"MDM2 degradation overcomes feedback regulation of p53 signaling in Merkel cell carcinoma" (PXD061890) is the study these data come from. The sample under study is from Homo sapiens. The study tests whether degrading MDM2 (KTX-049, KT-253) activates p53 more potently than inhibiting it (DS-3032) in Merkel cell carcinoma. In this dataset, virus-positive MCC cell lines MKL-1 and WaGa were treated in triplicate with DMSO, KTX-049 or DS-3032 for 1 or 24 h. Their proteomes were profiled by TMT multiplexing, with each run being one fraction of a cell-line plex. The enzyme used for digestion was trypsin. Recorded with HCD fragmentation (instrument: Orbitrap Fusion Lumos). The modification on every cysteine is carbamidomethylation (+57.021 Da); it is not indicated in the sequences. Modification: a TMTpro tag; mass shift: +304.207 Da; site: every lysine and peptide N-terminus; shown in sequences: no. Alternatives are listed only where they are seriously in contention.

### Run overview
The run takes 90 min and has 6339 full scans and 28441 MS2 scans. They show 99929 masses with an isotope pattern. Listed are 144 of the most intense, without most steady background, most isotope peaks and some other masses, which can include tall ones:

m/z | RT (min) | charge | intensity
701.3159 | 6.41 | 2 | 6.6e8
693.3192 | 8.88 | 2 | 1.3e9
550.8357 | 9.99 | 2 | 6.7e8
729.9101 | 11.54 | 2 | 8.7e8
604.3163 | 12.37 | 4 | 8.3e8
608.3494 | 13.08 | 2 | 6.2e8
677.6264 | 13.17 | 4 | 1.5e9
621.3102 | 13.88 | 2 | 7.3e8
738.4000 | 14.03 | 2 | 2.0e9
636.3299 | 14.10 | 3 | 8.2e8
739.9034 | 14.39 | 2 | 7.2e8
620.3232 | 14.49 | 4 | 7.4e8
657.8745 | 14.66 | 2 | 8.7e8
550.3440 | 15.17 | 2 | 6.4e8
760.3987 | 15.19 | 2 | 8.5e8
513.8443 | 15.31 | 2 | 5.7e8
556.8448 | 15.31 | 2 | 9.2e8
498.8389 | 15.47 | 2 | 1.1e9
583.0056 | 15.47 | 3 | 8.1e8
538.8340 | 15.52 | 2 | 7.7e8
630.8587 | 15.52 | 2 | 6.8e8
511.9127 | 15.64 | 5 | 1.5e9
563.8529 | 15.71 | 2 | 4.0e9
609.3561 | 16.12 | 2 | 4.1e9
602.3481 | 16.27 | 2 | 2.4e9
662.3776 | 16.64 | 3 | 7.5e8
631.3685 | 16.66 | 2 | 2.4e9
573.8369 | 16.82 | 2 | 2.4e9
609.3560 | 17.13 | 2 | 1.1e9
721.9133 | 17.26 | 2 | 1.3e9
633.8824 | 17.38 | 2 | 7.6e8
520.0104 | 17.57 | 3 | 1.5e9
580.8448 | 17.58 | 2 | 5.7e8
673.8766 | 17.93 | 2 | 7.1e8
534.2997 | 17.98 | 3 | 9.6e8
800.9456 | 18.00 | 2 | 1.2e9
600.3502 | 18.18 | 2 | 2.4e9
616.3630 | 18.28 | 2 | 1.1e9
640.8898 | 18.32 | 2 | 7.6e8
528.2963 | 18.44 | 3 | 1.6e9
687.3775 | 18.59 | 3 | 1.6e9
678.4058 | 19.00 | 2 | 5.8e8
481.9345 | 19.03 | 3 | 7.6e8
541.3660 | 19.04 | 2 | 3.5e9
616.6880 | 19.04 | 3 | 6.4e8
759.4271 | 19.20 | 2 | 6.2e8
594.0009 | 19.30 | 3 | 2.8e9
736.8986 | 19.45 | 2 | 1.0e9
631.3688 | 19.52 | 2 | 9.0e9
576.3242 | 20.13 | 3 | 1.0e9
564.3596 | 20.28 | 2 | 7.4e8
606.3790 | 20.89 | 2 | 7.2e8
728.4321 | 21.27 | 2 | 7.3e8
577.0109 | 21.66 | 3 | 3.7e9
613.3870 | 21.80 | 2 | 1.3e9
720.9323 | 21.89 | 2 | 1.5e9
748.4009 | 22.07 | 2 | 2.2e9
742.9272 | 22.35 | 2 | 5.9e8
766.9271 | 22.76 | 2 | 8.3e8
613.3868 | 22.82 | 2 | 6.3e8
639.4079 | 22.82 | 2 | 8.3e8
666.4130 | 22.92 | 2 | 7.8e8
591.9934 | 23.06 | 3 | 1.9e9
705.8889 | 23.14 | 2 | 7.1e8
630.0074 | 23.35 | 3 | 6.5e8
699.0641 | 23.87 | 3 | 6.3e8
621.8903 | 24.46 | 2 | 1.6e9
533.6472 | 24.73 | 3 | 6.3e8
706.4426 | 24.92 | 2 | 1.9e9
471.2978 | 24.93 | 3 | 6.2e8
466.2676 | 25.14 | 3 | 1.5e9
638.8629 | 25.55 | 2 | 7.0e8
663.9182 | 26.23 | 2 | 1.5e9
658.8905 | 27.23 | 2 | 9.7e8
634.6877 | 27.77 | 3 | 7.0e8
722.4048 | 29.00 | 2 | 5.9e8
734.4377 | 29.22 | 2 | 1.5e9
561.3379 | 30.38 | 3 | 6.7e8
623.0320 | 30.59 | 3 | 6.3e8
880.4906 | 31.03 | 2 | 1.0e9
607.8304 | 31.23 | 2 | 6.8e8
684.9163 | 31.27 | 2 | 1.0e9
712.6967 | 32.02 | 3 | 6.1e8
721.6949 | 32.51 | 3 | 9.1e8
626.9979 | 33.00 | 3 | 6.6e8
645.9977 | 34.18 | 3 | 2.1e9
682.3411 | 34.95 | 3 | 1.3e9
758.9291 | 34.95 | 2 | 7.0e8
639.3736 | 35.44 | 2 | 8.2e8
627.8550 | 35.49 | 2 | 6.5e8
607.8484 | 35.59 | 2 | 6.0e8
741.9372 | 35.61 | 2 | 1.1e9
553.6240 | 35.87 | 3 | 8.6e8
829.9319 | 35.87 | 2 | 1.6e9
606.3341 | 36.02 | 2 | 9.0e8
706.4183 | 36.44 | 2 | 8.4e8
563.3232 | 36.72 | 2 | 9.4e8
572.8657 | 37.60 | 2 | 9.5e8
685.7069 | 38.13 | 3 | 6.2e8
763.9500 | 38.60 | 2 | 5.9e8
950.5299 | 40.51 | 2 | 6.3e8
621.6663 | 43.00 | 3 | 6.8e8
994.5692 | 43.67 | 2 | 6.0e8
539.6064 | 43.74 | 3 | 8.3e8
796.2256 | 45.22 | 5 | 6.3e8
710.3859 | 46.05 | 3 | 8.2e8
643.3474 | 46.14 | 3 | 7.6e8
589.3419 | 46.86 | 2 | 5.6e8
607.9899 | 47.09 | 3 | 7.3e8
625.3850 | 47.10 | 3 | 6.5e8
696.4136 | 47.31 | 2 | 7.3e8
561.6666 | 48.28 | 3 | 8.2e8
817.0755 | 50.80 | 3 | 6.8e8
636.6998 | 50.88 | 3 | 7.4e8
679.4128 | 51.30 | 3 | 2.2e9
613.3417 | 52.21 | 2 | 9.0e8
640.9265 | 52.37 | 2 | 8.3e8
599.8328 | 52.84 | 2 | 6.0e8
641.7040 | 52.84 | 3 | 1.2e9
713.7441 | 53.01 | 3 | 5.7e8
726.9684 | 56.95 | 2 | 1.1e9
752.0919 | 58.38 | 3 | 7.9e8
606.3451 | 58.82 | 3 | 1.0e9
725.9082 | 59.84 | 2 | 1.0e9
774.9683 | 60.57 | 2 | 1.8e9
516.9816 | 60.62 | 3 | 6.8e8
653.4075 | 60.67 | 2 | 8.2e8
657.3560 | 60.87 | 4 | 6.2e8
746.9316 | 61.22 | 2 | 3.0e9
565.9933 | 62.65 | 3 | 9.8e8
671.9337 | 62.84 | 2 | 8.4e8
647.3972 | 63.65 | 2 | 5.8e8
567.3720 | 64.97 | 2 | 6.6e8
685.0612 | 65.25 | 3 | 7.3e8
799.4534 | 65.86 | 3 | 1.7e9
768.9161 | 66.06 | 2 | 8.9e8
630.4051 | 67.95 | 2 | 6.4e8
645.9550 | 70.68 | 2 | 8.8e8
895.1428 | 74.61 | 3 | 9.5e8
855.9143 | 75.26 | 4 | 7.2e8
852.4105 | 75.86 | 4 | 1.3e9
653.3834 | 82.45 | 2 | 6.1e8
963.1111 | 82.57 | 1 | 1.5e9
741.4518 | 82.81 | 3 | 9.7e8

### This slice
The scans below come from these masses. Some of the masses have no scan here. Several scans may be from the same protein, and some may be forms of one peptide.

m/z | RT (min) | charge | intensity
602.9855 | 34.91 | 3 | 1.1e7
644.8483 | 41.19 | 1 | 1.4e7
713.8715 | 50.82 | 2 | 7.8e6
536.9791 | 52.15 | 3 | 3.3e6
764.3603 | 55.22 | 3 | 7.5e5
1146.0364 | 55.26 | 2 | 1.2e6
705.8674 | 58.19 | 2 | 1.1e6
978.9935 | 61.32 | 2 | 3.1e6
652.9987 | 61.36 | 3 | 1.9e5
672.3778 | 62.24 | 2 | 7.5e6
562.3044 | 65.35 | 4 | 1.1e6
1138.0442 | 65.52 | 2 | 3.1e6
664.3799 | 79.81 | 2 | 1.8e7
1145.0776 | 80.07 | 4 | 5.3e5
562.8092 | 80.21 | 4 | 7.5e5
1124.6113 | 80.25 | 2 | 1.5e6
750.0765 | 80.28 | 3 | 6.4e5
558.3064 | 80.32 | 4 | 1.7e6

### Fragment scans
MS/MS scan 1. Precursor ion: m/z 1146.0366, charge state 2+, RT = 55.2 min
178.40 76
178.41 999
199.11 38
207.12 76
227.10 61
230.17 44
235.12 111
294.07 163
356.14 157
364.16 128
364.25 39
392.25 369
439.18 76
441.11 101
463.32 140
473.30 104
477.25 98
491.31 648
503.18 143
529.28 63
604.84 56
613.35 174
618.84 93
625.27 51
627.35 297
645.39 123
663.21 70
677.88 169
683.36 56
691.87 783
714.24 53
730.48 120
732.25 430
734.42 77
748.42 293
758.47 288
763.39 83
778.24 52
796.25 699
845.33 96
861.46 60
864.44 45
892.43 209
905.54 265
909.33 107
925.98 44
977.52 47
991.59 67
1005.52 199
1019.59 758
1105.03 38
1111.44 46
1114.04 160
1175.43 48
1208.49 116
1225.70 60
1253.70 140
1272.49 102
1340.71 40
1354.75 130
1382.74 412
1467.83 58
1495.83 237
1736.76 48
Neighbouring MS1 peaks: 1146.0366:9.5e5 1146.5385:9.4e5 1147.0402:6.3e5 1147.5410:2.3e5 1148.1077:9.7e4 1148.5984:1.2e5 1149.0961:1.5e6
Candidate peptides:
#1 SVPGIFNPHEIPEEM[Oxidation]CD (very high)
Marked peaks: 691.87 [b10^2] | 1019.59 [b7] | 796.25 [y6] | 491.31 [b2] | 732.25 [y6-CH4SO] | 1382.74 [b10] | 392.25 [b1] | 627.35 [b9^2] | 748.42 [b11^2] | 758.47 [b5] | 905.54 [b6] | 1495.83 [b11] | 294.07 [y2] | 1114.04 [precursor-CH4SO^2] | 356.14 [internal PEE] | 503.18 [internal PEEM[Oxidation]] | 1253.70 [b9] | 463.32 [a2] | 1354.75 [a10] | 364.16 [internal PHE] | 645.39 [b4] | 730.48 [a5] | 1208.49 [y10-CH4SO] | 235.12 [internal PH] | 909.33 [y7] | 473.30 [b2-H2O] | 1272.49 [y10] | 441.11 [y3] | 477.25 [internal PHEI] | 845.33 [y7-CH4SO] | 618.84 [b9-NH3^2] | 207.12 [internal PH-CO] | 663.21 [internal PEEM[Oxidation]C] | 991.59 [a7] | 529.28 [internal PGIFN] | 227.10 [internal PE] | 1225.70 [a9] | 861.46 [b13^2] | 1467.83 [a11] | 683.36 [b10-NH3^2] | 778.24 [y6-H2O] | 1175.43 [y9] | 1736.76 [y15-CH4SO] | 1111.44 [y9-CH4SO] | 925.98 [b14^2] | 364.25 [a1] | 199.11 [internal PE-CO]

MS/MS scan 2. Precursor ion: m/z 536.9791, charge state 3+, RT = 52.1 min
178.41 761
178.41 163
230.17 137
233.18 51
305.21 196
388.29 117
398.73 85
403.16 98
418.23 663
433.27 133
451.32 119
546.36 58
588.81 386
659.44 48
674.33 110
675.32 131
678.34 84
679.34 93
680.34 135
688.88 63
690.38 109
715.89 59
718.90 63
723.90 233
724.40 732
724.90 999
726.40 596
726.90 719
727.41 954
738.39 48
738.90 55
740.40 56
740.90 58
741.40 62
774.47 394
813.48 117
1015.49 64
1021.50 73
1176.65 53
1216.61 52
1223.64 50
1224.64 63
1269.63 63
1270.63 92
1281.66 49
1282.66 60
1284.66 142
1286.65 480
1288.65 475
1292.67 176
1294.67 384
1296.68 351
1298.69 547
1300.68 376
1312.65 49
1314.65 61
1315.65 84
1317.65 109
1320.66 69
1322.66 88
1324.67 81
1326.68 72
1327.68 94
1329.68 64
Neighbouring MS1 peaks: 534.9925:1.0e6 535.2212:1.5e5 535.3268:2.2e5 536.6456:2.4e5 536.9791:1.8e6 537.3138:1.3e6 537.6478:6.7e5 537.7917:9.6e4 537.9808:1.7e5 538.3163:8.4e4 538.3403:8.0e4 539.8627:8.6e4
Candidate peptides:
#1 QLLDFSQK with a sodium ion in place of a proton (+21.982 Da) (unlocalised) (very low)
Marked peaks: 305.21 [intact tag] | 433.27 [b1] | 451.32 [y1] | 813.48 [y4] | 398.73 [y4-NH3^2] | 546.36 [b2] | 1176.65 [y7] | 659.44 [b3]

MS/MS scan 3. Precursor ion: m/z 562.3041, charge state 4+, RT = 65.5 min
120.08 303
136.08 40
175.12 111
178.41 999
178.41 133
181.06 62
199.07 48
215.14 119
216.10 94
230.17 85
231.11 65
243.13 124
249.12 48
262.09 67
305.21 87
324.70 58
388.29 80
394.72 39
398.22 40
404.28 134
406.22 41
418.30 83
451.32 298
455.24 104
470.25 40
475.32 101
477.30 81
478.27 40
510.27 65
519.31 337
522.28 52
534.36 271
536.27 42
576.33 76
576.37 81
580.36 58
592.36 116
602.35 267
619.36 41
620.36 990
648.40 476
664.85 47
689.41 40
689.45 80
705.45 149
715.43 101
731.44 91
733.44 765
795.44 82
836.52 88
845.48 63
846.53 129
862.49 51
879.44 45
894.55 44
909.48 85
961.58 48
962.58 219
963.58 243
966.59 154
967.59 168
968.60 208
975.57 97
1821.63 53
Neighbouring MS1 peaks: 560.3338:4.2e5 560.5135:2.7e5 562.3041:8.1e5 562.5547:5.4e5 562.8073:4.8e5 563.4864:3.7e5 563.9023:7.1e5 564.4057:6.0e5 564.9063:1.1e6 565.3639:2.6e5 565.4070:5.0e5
Candidate peptides:
#1 VDTILEFSQNM[Oxidation]NT[Dehydrated]K (high)
Marked peaks: 620.36 [b3] | 733.44 [b4] | 648.40 [y3] | 519.31 [b2] | 120.08 [imm. F] | 451.32 [y1] | 534.36 [y2] | 602.35 [b3-H2O] | 705.45 [a4] | 404.28 [b1] | 846.53 [b5] | 243.13 [internal LE] | 215.14 [internal TI] | 592.36 [a3] | 455.24 [y5^2] | 715.43 [b4-H2O] | 975.57 [b6] | 216.10 [internal SQ] | 731.44 [y4-CH4SO] | 305.21 [intact tag] | 909.48 [y5] | 795.44 [y4] | 262.09 [internal NM[Oxidation]] | 510.27 [y6-H2O^2] | 845.48 [y5-CH4SO] | 324.70 [y3^2] | 398.22 [y4^2]

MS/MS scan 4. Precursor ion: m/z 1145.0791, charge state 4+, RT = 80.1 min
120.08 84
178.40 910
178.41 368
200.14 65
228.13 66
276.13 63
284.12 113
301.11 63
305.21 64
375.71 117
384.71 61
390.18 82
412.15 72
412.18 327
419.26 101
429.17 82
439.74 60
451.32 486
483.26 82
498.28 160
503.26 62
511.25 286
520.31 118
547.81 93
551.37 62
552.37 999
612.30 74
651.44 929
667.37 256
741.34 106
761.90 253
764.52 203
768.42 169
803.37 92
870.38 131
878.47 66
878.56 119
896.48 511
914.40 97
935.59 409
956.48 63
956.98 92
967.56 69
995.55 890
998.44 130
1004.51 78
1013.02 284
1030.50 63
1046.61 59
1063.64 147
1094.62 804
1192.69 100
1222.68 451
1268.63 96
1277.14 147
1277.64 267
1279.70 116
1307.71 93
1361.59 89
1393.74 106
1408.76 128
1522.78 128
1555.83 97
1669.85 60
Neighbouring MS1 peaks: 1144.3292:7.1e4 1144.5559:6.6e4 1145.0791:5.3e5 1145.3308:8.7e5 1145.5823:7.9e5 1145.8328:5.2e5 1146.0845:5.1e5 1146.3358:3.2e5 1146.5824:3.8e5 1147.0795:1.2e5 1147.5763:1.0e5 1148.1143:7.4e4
Candidate peptides:
#1 NTFTQVVQGNEFQNIPGEQVTEEQFTDEQGNIVTK (very high)
Marked peaks: 552.37 [y2] | 651.44 [y3] | 995.55 [b6] | 1094.62 [b7] | 896.48 [b5] | 451.32 [y1] | 1222.68 [b8] | 935.59 [y6] | 412.18 [internal PGEQ] | 511.25 [internal PGEQV] | 1277.64 [y20^2 M+1] | 667.37 [b3] | 764.52 [y4] | 768.42 [b4] | 1277.14 [y20^2] | 1063.64 [y7] | 1408.76 [y10] | 1522.78 [b11] | 878.56 [y5] | 520.31 [b2] | 1279.70 [b9] | 284.12 [internal PGE] | 1393.74 [b10] | 419.26 [b1] | 1192.69 [y8] | 1555.83 [y11] | 1268.63 [y20-NH3^2] | 1307.71 [y9] | 120.08 [imm. F] | 390.18 [internal FQN] | 429.17 [internal QGNE] | 612.30 [internal PGEQVT] | 967.56 [a6] | 878.47 [b5-H2O] | 228.13 [internal QV] | 200.14 [internal QV-CO] | 305.21 [intact tag] | 276.13 [internal FQ] | 301.11 [internal GNE] | 503.26 [internal FQNI] | 1669.85 [b12] | 1046.61 [y7-NH3]

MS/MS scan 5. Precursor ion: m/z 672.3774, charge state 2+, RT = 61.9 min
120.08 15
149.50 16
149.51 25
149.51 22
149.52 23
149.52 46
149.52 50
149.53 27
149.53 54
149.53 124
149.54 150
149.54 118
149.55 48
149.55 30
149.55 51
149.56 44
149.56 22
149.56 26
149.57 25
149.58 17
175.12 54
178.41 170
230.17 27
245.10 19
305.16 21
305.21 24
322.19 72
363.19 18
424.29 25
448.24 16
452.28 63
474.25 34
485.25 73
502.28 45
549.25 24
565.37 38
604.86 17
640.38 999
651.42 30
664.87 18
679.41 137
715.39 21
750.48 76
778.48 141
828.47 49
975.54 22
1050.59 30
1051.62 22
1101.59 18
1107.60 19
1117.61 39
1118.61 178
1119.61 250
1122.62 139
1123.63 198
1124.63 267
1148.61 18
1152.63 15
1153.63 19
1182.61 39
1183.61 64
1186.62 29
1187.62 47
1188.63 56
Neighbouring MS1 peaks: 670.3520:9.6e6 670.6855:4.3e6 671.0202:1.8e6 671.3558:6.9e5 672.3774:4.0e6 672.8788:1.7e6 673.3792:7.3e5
Candidate peptides:
#1 FLNVPM[Oxidation]FR (high)
Marked peaks: 640.38 [precursor-CH4SO^2] | 778.48 [b4] | 679.41 [b3] | 750.48 [a4] | 322.19 [y2] | 452.28 [b1] | 175.12 [y1] | 828.47 [y7-CH4SO] | 502.28 [y4-CH4SO] | 565.37 [b2] | 651.42 [a3] | 424.29 [a1] | 549.25 [y4-NH3] | 305.21 [intact tag] | 715.39 [y6-CH4SO] | 305.16 [y2-NH3] | 120.08 [imm. F]

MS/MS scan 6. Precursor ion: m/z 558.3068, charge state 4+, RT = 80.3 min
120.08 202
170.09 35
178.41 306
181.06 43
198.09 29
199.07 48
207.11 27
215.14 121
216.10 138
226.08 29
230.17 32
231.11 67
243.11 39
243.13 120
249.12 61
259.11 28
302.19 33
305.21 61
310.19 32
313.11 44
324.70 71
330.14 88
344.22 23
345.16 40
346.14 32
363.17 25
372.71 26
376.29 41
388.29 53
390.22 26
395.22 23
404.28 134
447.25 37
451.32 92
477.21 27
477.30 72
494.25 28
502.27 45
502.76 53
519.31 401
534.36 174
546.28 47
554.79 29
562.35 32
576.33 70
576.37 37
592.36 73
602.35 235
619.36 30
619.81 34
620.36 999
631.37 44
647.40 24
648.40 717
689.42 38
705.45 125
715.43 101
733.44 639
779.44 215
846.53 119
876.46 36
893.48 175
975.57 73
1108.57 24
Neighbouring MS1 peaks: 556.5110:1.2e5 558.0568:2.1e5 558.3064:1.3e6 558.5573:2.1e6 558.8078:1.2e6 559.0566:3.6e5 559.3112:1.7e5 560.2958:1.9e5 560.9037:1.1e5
Against scan 3, the neutral mass is about 15.99 Da lighter. Recurring here: scan 3's b3, b4, b5, b6, y1, y2, y3 and y3^2. Moved by the same mass, divided by the ion's charge: that scan's y4 to 779.44, y4^2 to 390.22, y5 to 893.48, y5^2 to 447.25.
Candidate peptides:
#1 VDTILEFSQNMNT[Dehydrated]K (high)
Marked peaks: 620.36 [b3] | 648.40 [y3] | 733.44 [b4] | 519.31 [b2] | 602.35 [b3-H2O] | 779.44 [y4] | 120.08 [imm. F] | 893.48 [y5] | 534.36 [y2] | 216.10 [internal SQ] | 404.28 [b1] | 705.45 [a4] | 215.14 [internal TI] | 243.13 [internal LE] | 846.53 [b5] | 715.43 [b4-H2O] | 451.32 [y1] | 330.14 [internal SQN] | 592.36 [a3] | 975.57 [b6] | 324.70 [y3^2] | 305.21 [intact tag] | 502.76 [y6-NH3^2] | 546.28 [y7-NH3^2] | 502.27 [y6-H2O^2] | 631.37 [y3-NH3] | 376.29 [a1] | 345.16 [internal FSQ-H2O] | 243.11 [internal QN] | 447.25 [y5^2] | 876.46 [y5-NH3] | 170.09 [internal NT[Dehydrated]-CO] | 619.81 [y8-NH3^2] | 198.09 [internal NT[Dehydrated]] | 554.79 [y7^2] | 477.21 [internal FSQN] | 390.22 [y4^2] | 363.17 [internal FSQ] | 1108.57 [y7]

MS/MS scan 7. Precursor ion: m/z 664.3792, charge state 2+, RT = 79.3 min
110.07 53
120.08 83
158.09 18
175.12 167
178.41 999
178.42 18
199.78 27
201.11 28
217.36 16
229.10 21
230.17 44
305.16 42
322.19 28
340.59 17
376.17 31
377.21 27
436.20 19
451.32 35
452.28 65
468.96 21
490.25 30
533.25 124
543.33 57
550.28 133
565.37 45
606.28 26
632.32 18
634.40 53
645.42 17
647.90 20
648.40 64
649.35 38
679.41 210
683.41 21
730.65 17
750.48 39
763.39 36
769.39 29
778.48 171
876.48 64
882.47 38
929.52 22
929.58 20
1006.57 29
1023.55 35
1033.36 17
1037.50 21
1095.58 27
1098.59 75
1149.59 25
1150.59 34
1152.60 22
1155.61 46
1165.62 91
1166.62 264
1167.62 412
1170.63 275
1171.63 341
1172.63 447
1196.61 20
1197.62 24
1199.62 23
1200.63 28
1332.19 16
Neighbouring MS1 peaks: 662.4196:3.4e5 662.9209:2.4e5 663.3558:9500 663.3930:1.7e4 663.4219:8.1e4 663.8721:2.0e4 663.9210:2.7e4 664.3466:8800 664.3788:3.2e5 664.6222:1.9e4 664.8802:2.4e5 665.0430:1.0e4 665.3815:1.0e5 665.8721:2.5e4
Compared with scan 5, this peptide measures about 16.00 Da lighter. The peaks in common include that scan's b1, b2, b3, b4, y1 and y2.
Candidate peptides:
#1 FLNVPMFR (very high)
Marked peaks: 679.41 [b3] | 778.48 [b4] | 175.12 [y1] | 550.28 [y4] | 533.25 [y4-NH3] | 120.08 [imm. F] | 452.28 [b1] | 876.48 [y7] | 565.37 [b2] | 305.16 [y2-NH3] | 750.48 [a4] | 649.35 [y5] | 763.39 [y6] | 376.17 [internal PMF] | 1006.57 [b6] | 322.19 [y2] | 436.20 [y3-NH3] | 632.32 [y5-NH3] | 158.09 [y1-NH3]

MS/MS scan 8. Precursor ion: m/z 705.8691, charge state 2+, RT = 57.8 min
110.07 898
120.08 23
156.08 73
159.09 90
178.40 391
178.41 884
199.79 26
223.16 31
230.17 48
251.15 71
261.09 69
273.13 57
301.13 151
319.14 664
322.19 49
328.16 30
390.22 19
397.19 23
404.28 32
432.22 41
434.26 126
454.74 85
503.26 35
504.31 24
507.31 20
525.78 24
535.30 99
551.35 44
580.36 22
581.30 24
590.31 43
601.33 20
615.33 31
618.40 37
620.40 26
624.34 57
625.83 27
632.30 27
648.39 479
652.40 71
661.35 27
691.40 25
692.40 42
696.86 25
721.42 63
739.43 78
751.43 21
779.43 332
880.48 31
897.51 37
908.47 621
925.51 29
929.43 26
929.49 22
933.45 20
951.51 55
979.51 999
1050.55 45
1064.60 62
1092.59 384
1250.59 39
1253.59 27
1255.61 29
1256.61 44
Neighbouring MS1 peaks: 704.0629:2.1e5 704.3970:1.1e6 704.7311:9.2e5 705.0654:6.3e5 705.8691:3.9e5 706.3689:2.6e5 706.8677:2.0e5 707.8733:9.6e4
Candidate peptides:
#1 ETLMEALHY (very high)
Marked peaks: 979.51 [b6] | 110.07 [imm. H] | 319.14 [y2] | 908.47 [b5] | 648.39 [b3] | 1092.59 [b7] | 779.43 [b4] | 301.13 [y2-H2O] | 434.26 [b1] | 535.30 [b2] | 251.15 [internal LH] | 261.09 [internal ME] | 1064.60 [a7] | 951.51 [a6] | 322.19 [internal ALH] | 432.22 [y3] | 503.26 [y4] | 223.16 [internal LH-CO] | 615.33 [b8^2] | 880.48 [a5] | 632.30 [y5] | 620.40 [a3] | 696.86 [precursor-H2O^2] | 751.43 [a4] | 507.31 [a2]

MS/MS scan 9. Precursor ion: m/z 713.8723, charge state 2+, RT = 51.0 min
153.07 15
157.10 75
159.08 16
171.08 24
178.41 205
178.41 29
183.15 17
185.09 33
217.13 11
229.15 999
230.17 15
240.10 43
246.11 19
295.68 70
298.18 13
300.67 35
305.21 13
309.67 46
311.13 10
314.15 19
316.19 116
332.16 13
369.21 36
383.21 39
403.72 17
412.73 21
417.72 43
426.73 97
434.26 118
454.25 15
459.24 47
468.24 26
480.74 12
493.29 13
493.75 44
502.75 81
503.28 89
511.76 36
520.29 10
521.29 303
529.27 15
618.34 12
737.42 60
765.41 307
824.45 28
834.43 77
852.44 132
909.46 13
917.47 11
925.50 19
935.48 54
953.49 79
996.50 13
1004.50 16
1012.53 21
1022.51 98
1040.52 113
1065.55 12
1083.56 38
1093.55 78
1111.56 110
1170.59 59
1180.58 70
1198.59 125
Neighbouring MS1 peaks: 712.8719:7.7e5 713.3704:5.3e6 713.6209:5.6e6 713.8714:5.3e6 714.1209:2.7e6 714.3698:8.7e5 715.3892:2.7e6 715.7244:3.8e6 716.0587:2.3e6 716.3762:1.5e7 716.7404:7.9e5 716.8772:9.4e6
Candidate peptides:
#1 ESPFSTSASPL (very high)
Marked peaks: 229.15 [y2] | 765.41 [b4] | 521.29 [b2] | 852.44 [b5] | 1198.59 [b9] | 434.26 [b1] | 316.19 [y3] | 1040.52 [b7] | 1111.56 [b8] | 1022.51 [b7-H2O] | 503.28 [b2-H2O] | 953.49 [b6] | 1093.55 [b8-H2O] | 834.43 [b5-H2O] | 157.10 [internal SP-CO] | 1180.58 [b9-H2O] | 737.42 [a4] | 1170.59 [a9] | 935.48 [b6-H2O] | 1083.56 [a8] | 369.21 [y4-H2O] | 185.09 [internal SP] | 824.45 [a5] | 1012.53 [a7] | 246.11 [internal SAS] | 314.15 [internal SPF-H2O] | 925.50 [a6] | 159.08 [internal SA] | 332.16 [internal SPF] | 493.29 [a2] | 305.21 [intact tag] | 298.18 [y3-H2O] | 618.34 [b3]

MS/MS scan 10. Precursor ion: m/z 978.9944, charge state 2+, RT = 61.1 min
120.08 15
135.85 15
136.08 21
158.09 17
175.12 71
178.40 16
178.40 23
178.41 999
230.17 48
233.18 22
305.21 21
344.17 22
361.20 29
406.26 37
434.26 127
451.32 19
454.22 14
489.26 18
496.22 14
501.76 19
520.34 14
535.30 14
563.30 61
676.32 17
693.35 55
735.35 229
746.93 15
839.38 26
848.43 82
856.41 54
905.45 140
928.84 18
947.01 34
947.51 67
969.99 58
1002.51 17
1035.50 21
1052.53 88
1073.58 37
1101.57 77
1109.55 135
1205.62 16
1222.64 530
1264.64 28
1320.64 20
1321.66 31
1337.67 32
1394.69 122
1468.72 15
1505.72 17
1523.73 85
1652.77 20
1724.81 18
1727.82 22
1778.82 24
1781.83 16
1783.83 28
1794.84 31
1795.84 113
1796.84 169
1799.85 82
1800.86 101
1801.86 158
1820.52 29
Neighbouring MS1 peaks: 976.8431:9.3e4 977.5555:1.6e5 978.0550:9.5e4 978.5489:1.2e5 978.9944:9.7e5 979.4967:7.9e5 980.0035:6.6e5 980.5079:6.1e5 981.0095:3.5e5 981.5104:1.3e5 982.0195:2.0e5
Candidate peptides:
#1 EEGDLGPVYGFQWR (very high)
Marked peaks: 1222.64 [y10] | 735.35 [b4] | 905.45 [b6] | 1109.55 [y9] | 434.26 [b1] | 1394.69 [y12] | 1052.53 [y8] | 1523.73 [y13] | 848.43 [b5] | 1101.57 [b8] | 175.12 [y1] | 563.30 [b2] | 969.99 [precursor-H2O^2] | 693.35 [y5] | 856.41 [y6] | 1073.58 [a8] | 406.26 [a1] | 1337.67 [y11] | 1321.66 [b10] | 361.20 [y2] | 1264.64 [b9] | 839.38 [y6-NH3] | 344.17 [y2-NH3] | 136.08 [imm. Y] | 305.21 [intact tag] | 1035.50 [y8-NH3] | 1320.64 [y11-NH3] | 489.26 [y3] | 158.09 [y1-NH3] | 1505.72 [y13-H2O] | 676.32 [y5-NH3] | 1002.51 [b7] | 1205.62 [y10-NH3] | 1468.72 [b11] | 120.08 [imm. F] | 496.22 [internal YGFQ] | 535.30 [a2]

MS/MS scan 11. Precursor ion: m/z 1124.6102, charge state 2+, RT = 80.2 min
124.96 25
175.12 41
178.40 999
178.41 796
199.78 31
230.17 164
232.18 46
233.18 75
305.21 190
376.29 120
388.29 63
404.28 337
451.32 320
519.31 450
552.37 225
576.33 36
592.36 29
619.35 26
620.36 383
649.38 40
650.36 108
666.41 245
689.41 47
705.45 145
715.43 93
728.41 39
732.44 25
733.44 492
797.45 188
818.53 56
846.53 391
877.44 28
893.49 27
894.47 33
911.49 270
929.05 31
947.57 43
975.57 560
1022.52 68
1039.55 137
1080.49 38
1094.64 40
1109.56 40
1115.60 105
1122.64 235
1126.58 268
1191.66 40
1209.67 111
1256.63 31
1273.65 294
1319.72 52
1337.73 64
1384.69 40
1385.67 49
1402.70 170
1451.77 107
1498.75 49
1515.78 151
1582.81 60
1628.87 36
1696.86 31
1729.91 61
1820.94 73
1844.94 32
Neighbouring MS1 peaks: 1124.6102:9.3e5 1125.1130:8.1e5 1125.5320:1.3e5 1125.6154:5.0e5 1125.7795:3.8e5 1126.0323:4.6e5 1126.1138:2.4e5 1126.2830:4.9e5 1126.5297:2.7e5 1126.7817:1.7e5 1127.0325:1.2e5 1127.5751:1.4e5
Relative to scan 6, the neutral mass is about 18.01 Da heavier. Recurring here: scan 6's b1, b2, b3, b4, b5, b6 and y1. Moved by the same mass: that scan's y2 to 552.37, y3 to 666.41, y4 to 797.45, y5 to 911.49, y7 to 1126.58.
Candidate peptides:
#1 VDTILEFSQNMNTK (very high)
Marked peaks: 975.57 [b6] | 733.44 [b4] | 519.31 [b2] | 846.53 [b5] | 620.36 [b3] | 404.28 [b1] | 451.32 [y1] | 1273.65 [y8] | 911.49 [y5] | 1126.58 [y7] | 666.41 [y3] | 1122.64 [b7] | 552.37 [y2] | 305.21 [intact tag] | 797.45 [y4] | 1402.70 [y9] | 1515.78 [y10] | 705.45 [a4] | 1039.55 [y6] | 376.29 [a1] | 1209.67 [b8] | 1451.77 [b10] | 1115.60 [precursor-H2O^2] | 715.43 [b4-H2O] | 1022.52 [y6-NH3] | 1337.73 [b9] | 1729.91 [y12] | 1582.81 [b11] | 818.53 [a5] | 1319.72 [b9-H2O] | 1498.75 [y10-NH3] | 1385.67 [y9-NH3] | 947.57 [a6] | 1094.64 [a7] | 649.38 [y3-NH3] | 1191.66 [b8-H2O] | 1384.69 [y9-H2O] | 1109.56 [y7-NH3] | 1628.87 [y11] | 894.47 [y5-NH3] | 1844.94 [y13] | 1696.86 [b12] | 1256.63 [y8-NH3] | 592.36 [a3] | 893.49 [y5-H2O]

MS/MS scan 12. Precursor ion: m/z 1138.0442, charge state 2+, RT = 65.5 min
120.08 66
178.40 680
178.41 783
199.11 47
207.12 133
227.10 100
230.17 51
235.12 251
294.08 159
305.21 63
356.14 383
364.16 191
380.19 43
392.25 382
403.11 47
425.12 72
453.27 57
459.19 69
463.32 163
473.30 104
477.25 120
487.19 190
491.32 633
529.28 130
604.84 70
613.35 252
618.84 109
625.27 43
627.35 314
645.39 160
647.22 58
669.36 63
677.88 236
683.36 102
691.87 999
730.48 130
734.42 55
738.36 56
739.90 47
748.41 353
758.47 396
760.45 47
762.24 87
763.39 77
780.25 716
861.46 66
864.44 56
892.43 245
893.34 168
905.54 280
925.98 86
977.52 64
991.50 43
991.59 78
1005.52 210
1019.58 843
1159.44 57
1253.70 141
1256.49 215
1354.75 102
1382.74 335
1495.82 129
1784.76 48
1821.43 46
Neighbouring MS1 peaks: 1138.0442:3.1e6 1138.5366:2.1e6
Relative to scan 1, the neutral mass is about 15.98 Da lighter. Recurring here: that scan's b9^2, b10, b10^2, b11, b11^2, b13^2, b14^2 and y2. Moved by the same mass: that scan's y3 to 425.12, y6 to 780.25, y7 to 893.34, y9 to 1159.44, y10 to 1256.49.
Candidate peptides:
#1 SVPGIFNPHEIPEEMCD (very high)
Marked peaks: 691.87 [b10^2] | 1019.58 [b7] | 780.25 [y6] | 491.32 [b2] | 758.47 [b5] | 356.14 [internal PEE] | 392.25 [b1] | 748.41 [b11^2] | 1382.74 [b10] | 627.35 [b9^2] | 905.54 [b6] | 235.12 [internal PH] | 1256.49 [y10] | 364.16 [internal PHE] | 487.19 [internal PEEM] | 893.34 [y7] | 463.32 [a2] | 645.39 [b4] | 294.08 [y2] | 1253.70 [b9] | 207.12 [internal PH-CO] | 529.28 [internal PGIFN] | 730.48 [a5] | 1495.82 [b11] | 477.25 [internal PHEI] | 618.84 [b9-NH3^2] | 473.30 [b2-H2O] | 683.36 [b10-NH3^2] | 1354.75 [a10] | 227.10 [internal PE] | 762.24 [y6-H2O] | 925.98 [b14^2] | 991.59 [a7] | 425.12 [y3] | 861.46 [b13^2] | 120.08 [imm. F] | 305.21 [intact tag] | 647.22 [internal PEEMC] | 1159.44 [y9] | 1784.76 [y15] | 739.90 [b11-NH3^2] | 199.11 [internal PE-CO] | 991.50 [b15^2] | 380.19 [internal HEI]

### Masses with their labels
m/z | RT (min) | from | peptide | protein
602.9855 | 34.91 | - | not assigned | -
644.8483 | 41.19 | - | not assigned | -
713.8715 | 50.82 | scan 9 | ESPFSTSASPL | XPO1
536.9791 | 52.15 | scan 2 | QLLDFSQK and a sodium ion in place of a proton (+21.982 Da), position not fixed by the fragments (only a guess) | XPO1, if the peptide is right
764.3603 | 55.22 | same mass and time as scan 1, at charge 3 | SVPGIFNPHEIPEEM[Oxidation]CD | XPO1
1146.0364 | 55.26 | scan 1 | SVPGIFNPHEIPEEM[Oxidation]CD | XPO1
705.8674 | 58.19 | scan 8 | ETLMEALHY | XPO1
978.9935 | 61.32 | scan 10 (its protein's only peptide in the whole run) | EEGDLGPVYGFQWR | TYMS (rests on one peptide)
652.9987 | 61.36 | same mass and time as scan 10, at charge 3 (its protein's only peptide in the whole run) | EEGDLGPVYGFQWR | TYMS (rests on one peptide)
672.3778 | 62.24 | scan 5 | FLNVPM[Oxidation]FR | XPO1
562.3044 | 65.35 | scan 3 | VDTILEFSQNM[Oxidation]NT[Dehydrated]K | XPO1
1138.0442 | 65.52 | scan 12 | SVPGIFNPHEIPEEMCD | XPO1
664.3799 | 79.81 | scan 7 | FLNVPMFR | XPO1
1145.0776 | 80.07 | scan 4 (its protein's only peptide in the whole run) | NTFTQVVQGNEFQNIPGEQVTEEQFTDEQGNIVTK | ANK1 (rests on one peptide)
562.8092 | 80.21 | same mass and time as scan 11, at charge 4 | VDTILEFSQNMNTK | XPO1
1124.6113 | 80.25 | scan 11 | VDTILEFSQNMNTK | XPO1
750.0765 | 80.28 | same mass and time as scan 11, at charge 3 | VDTILEFSQNMNTK | XPO1
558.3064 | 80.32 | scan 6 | VDTILEFSQNMNT[Dehydrated]K | XPO1

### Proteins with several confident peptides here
- Scans 1, 3, 5, 6, 7, 8, 9, 11 and 12: 5 peptides of Exportin-1 (XPO1, O14980). These scans cover residues 63-76, 254-261, 345-353, 383-393 and 1055-1071 of its 1071 residues. Scan 2 may belong here too.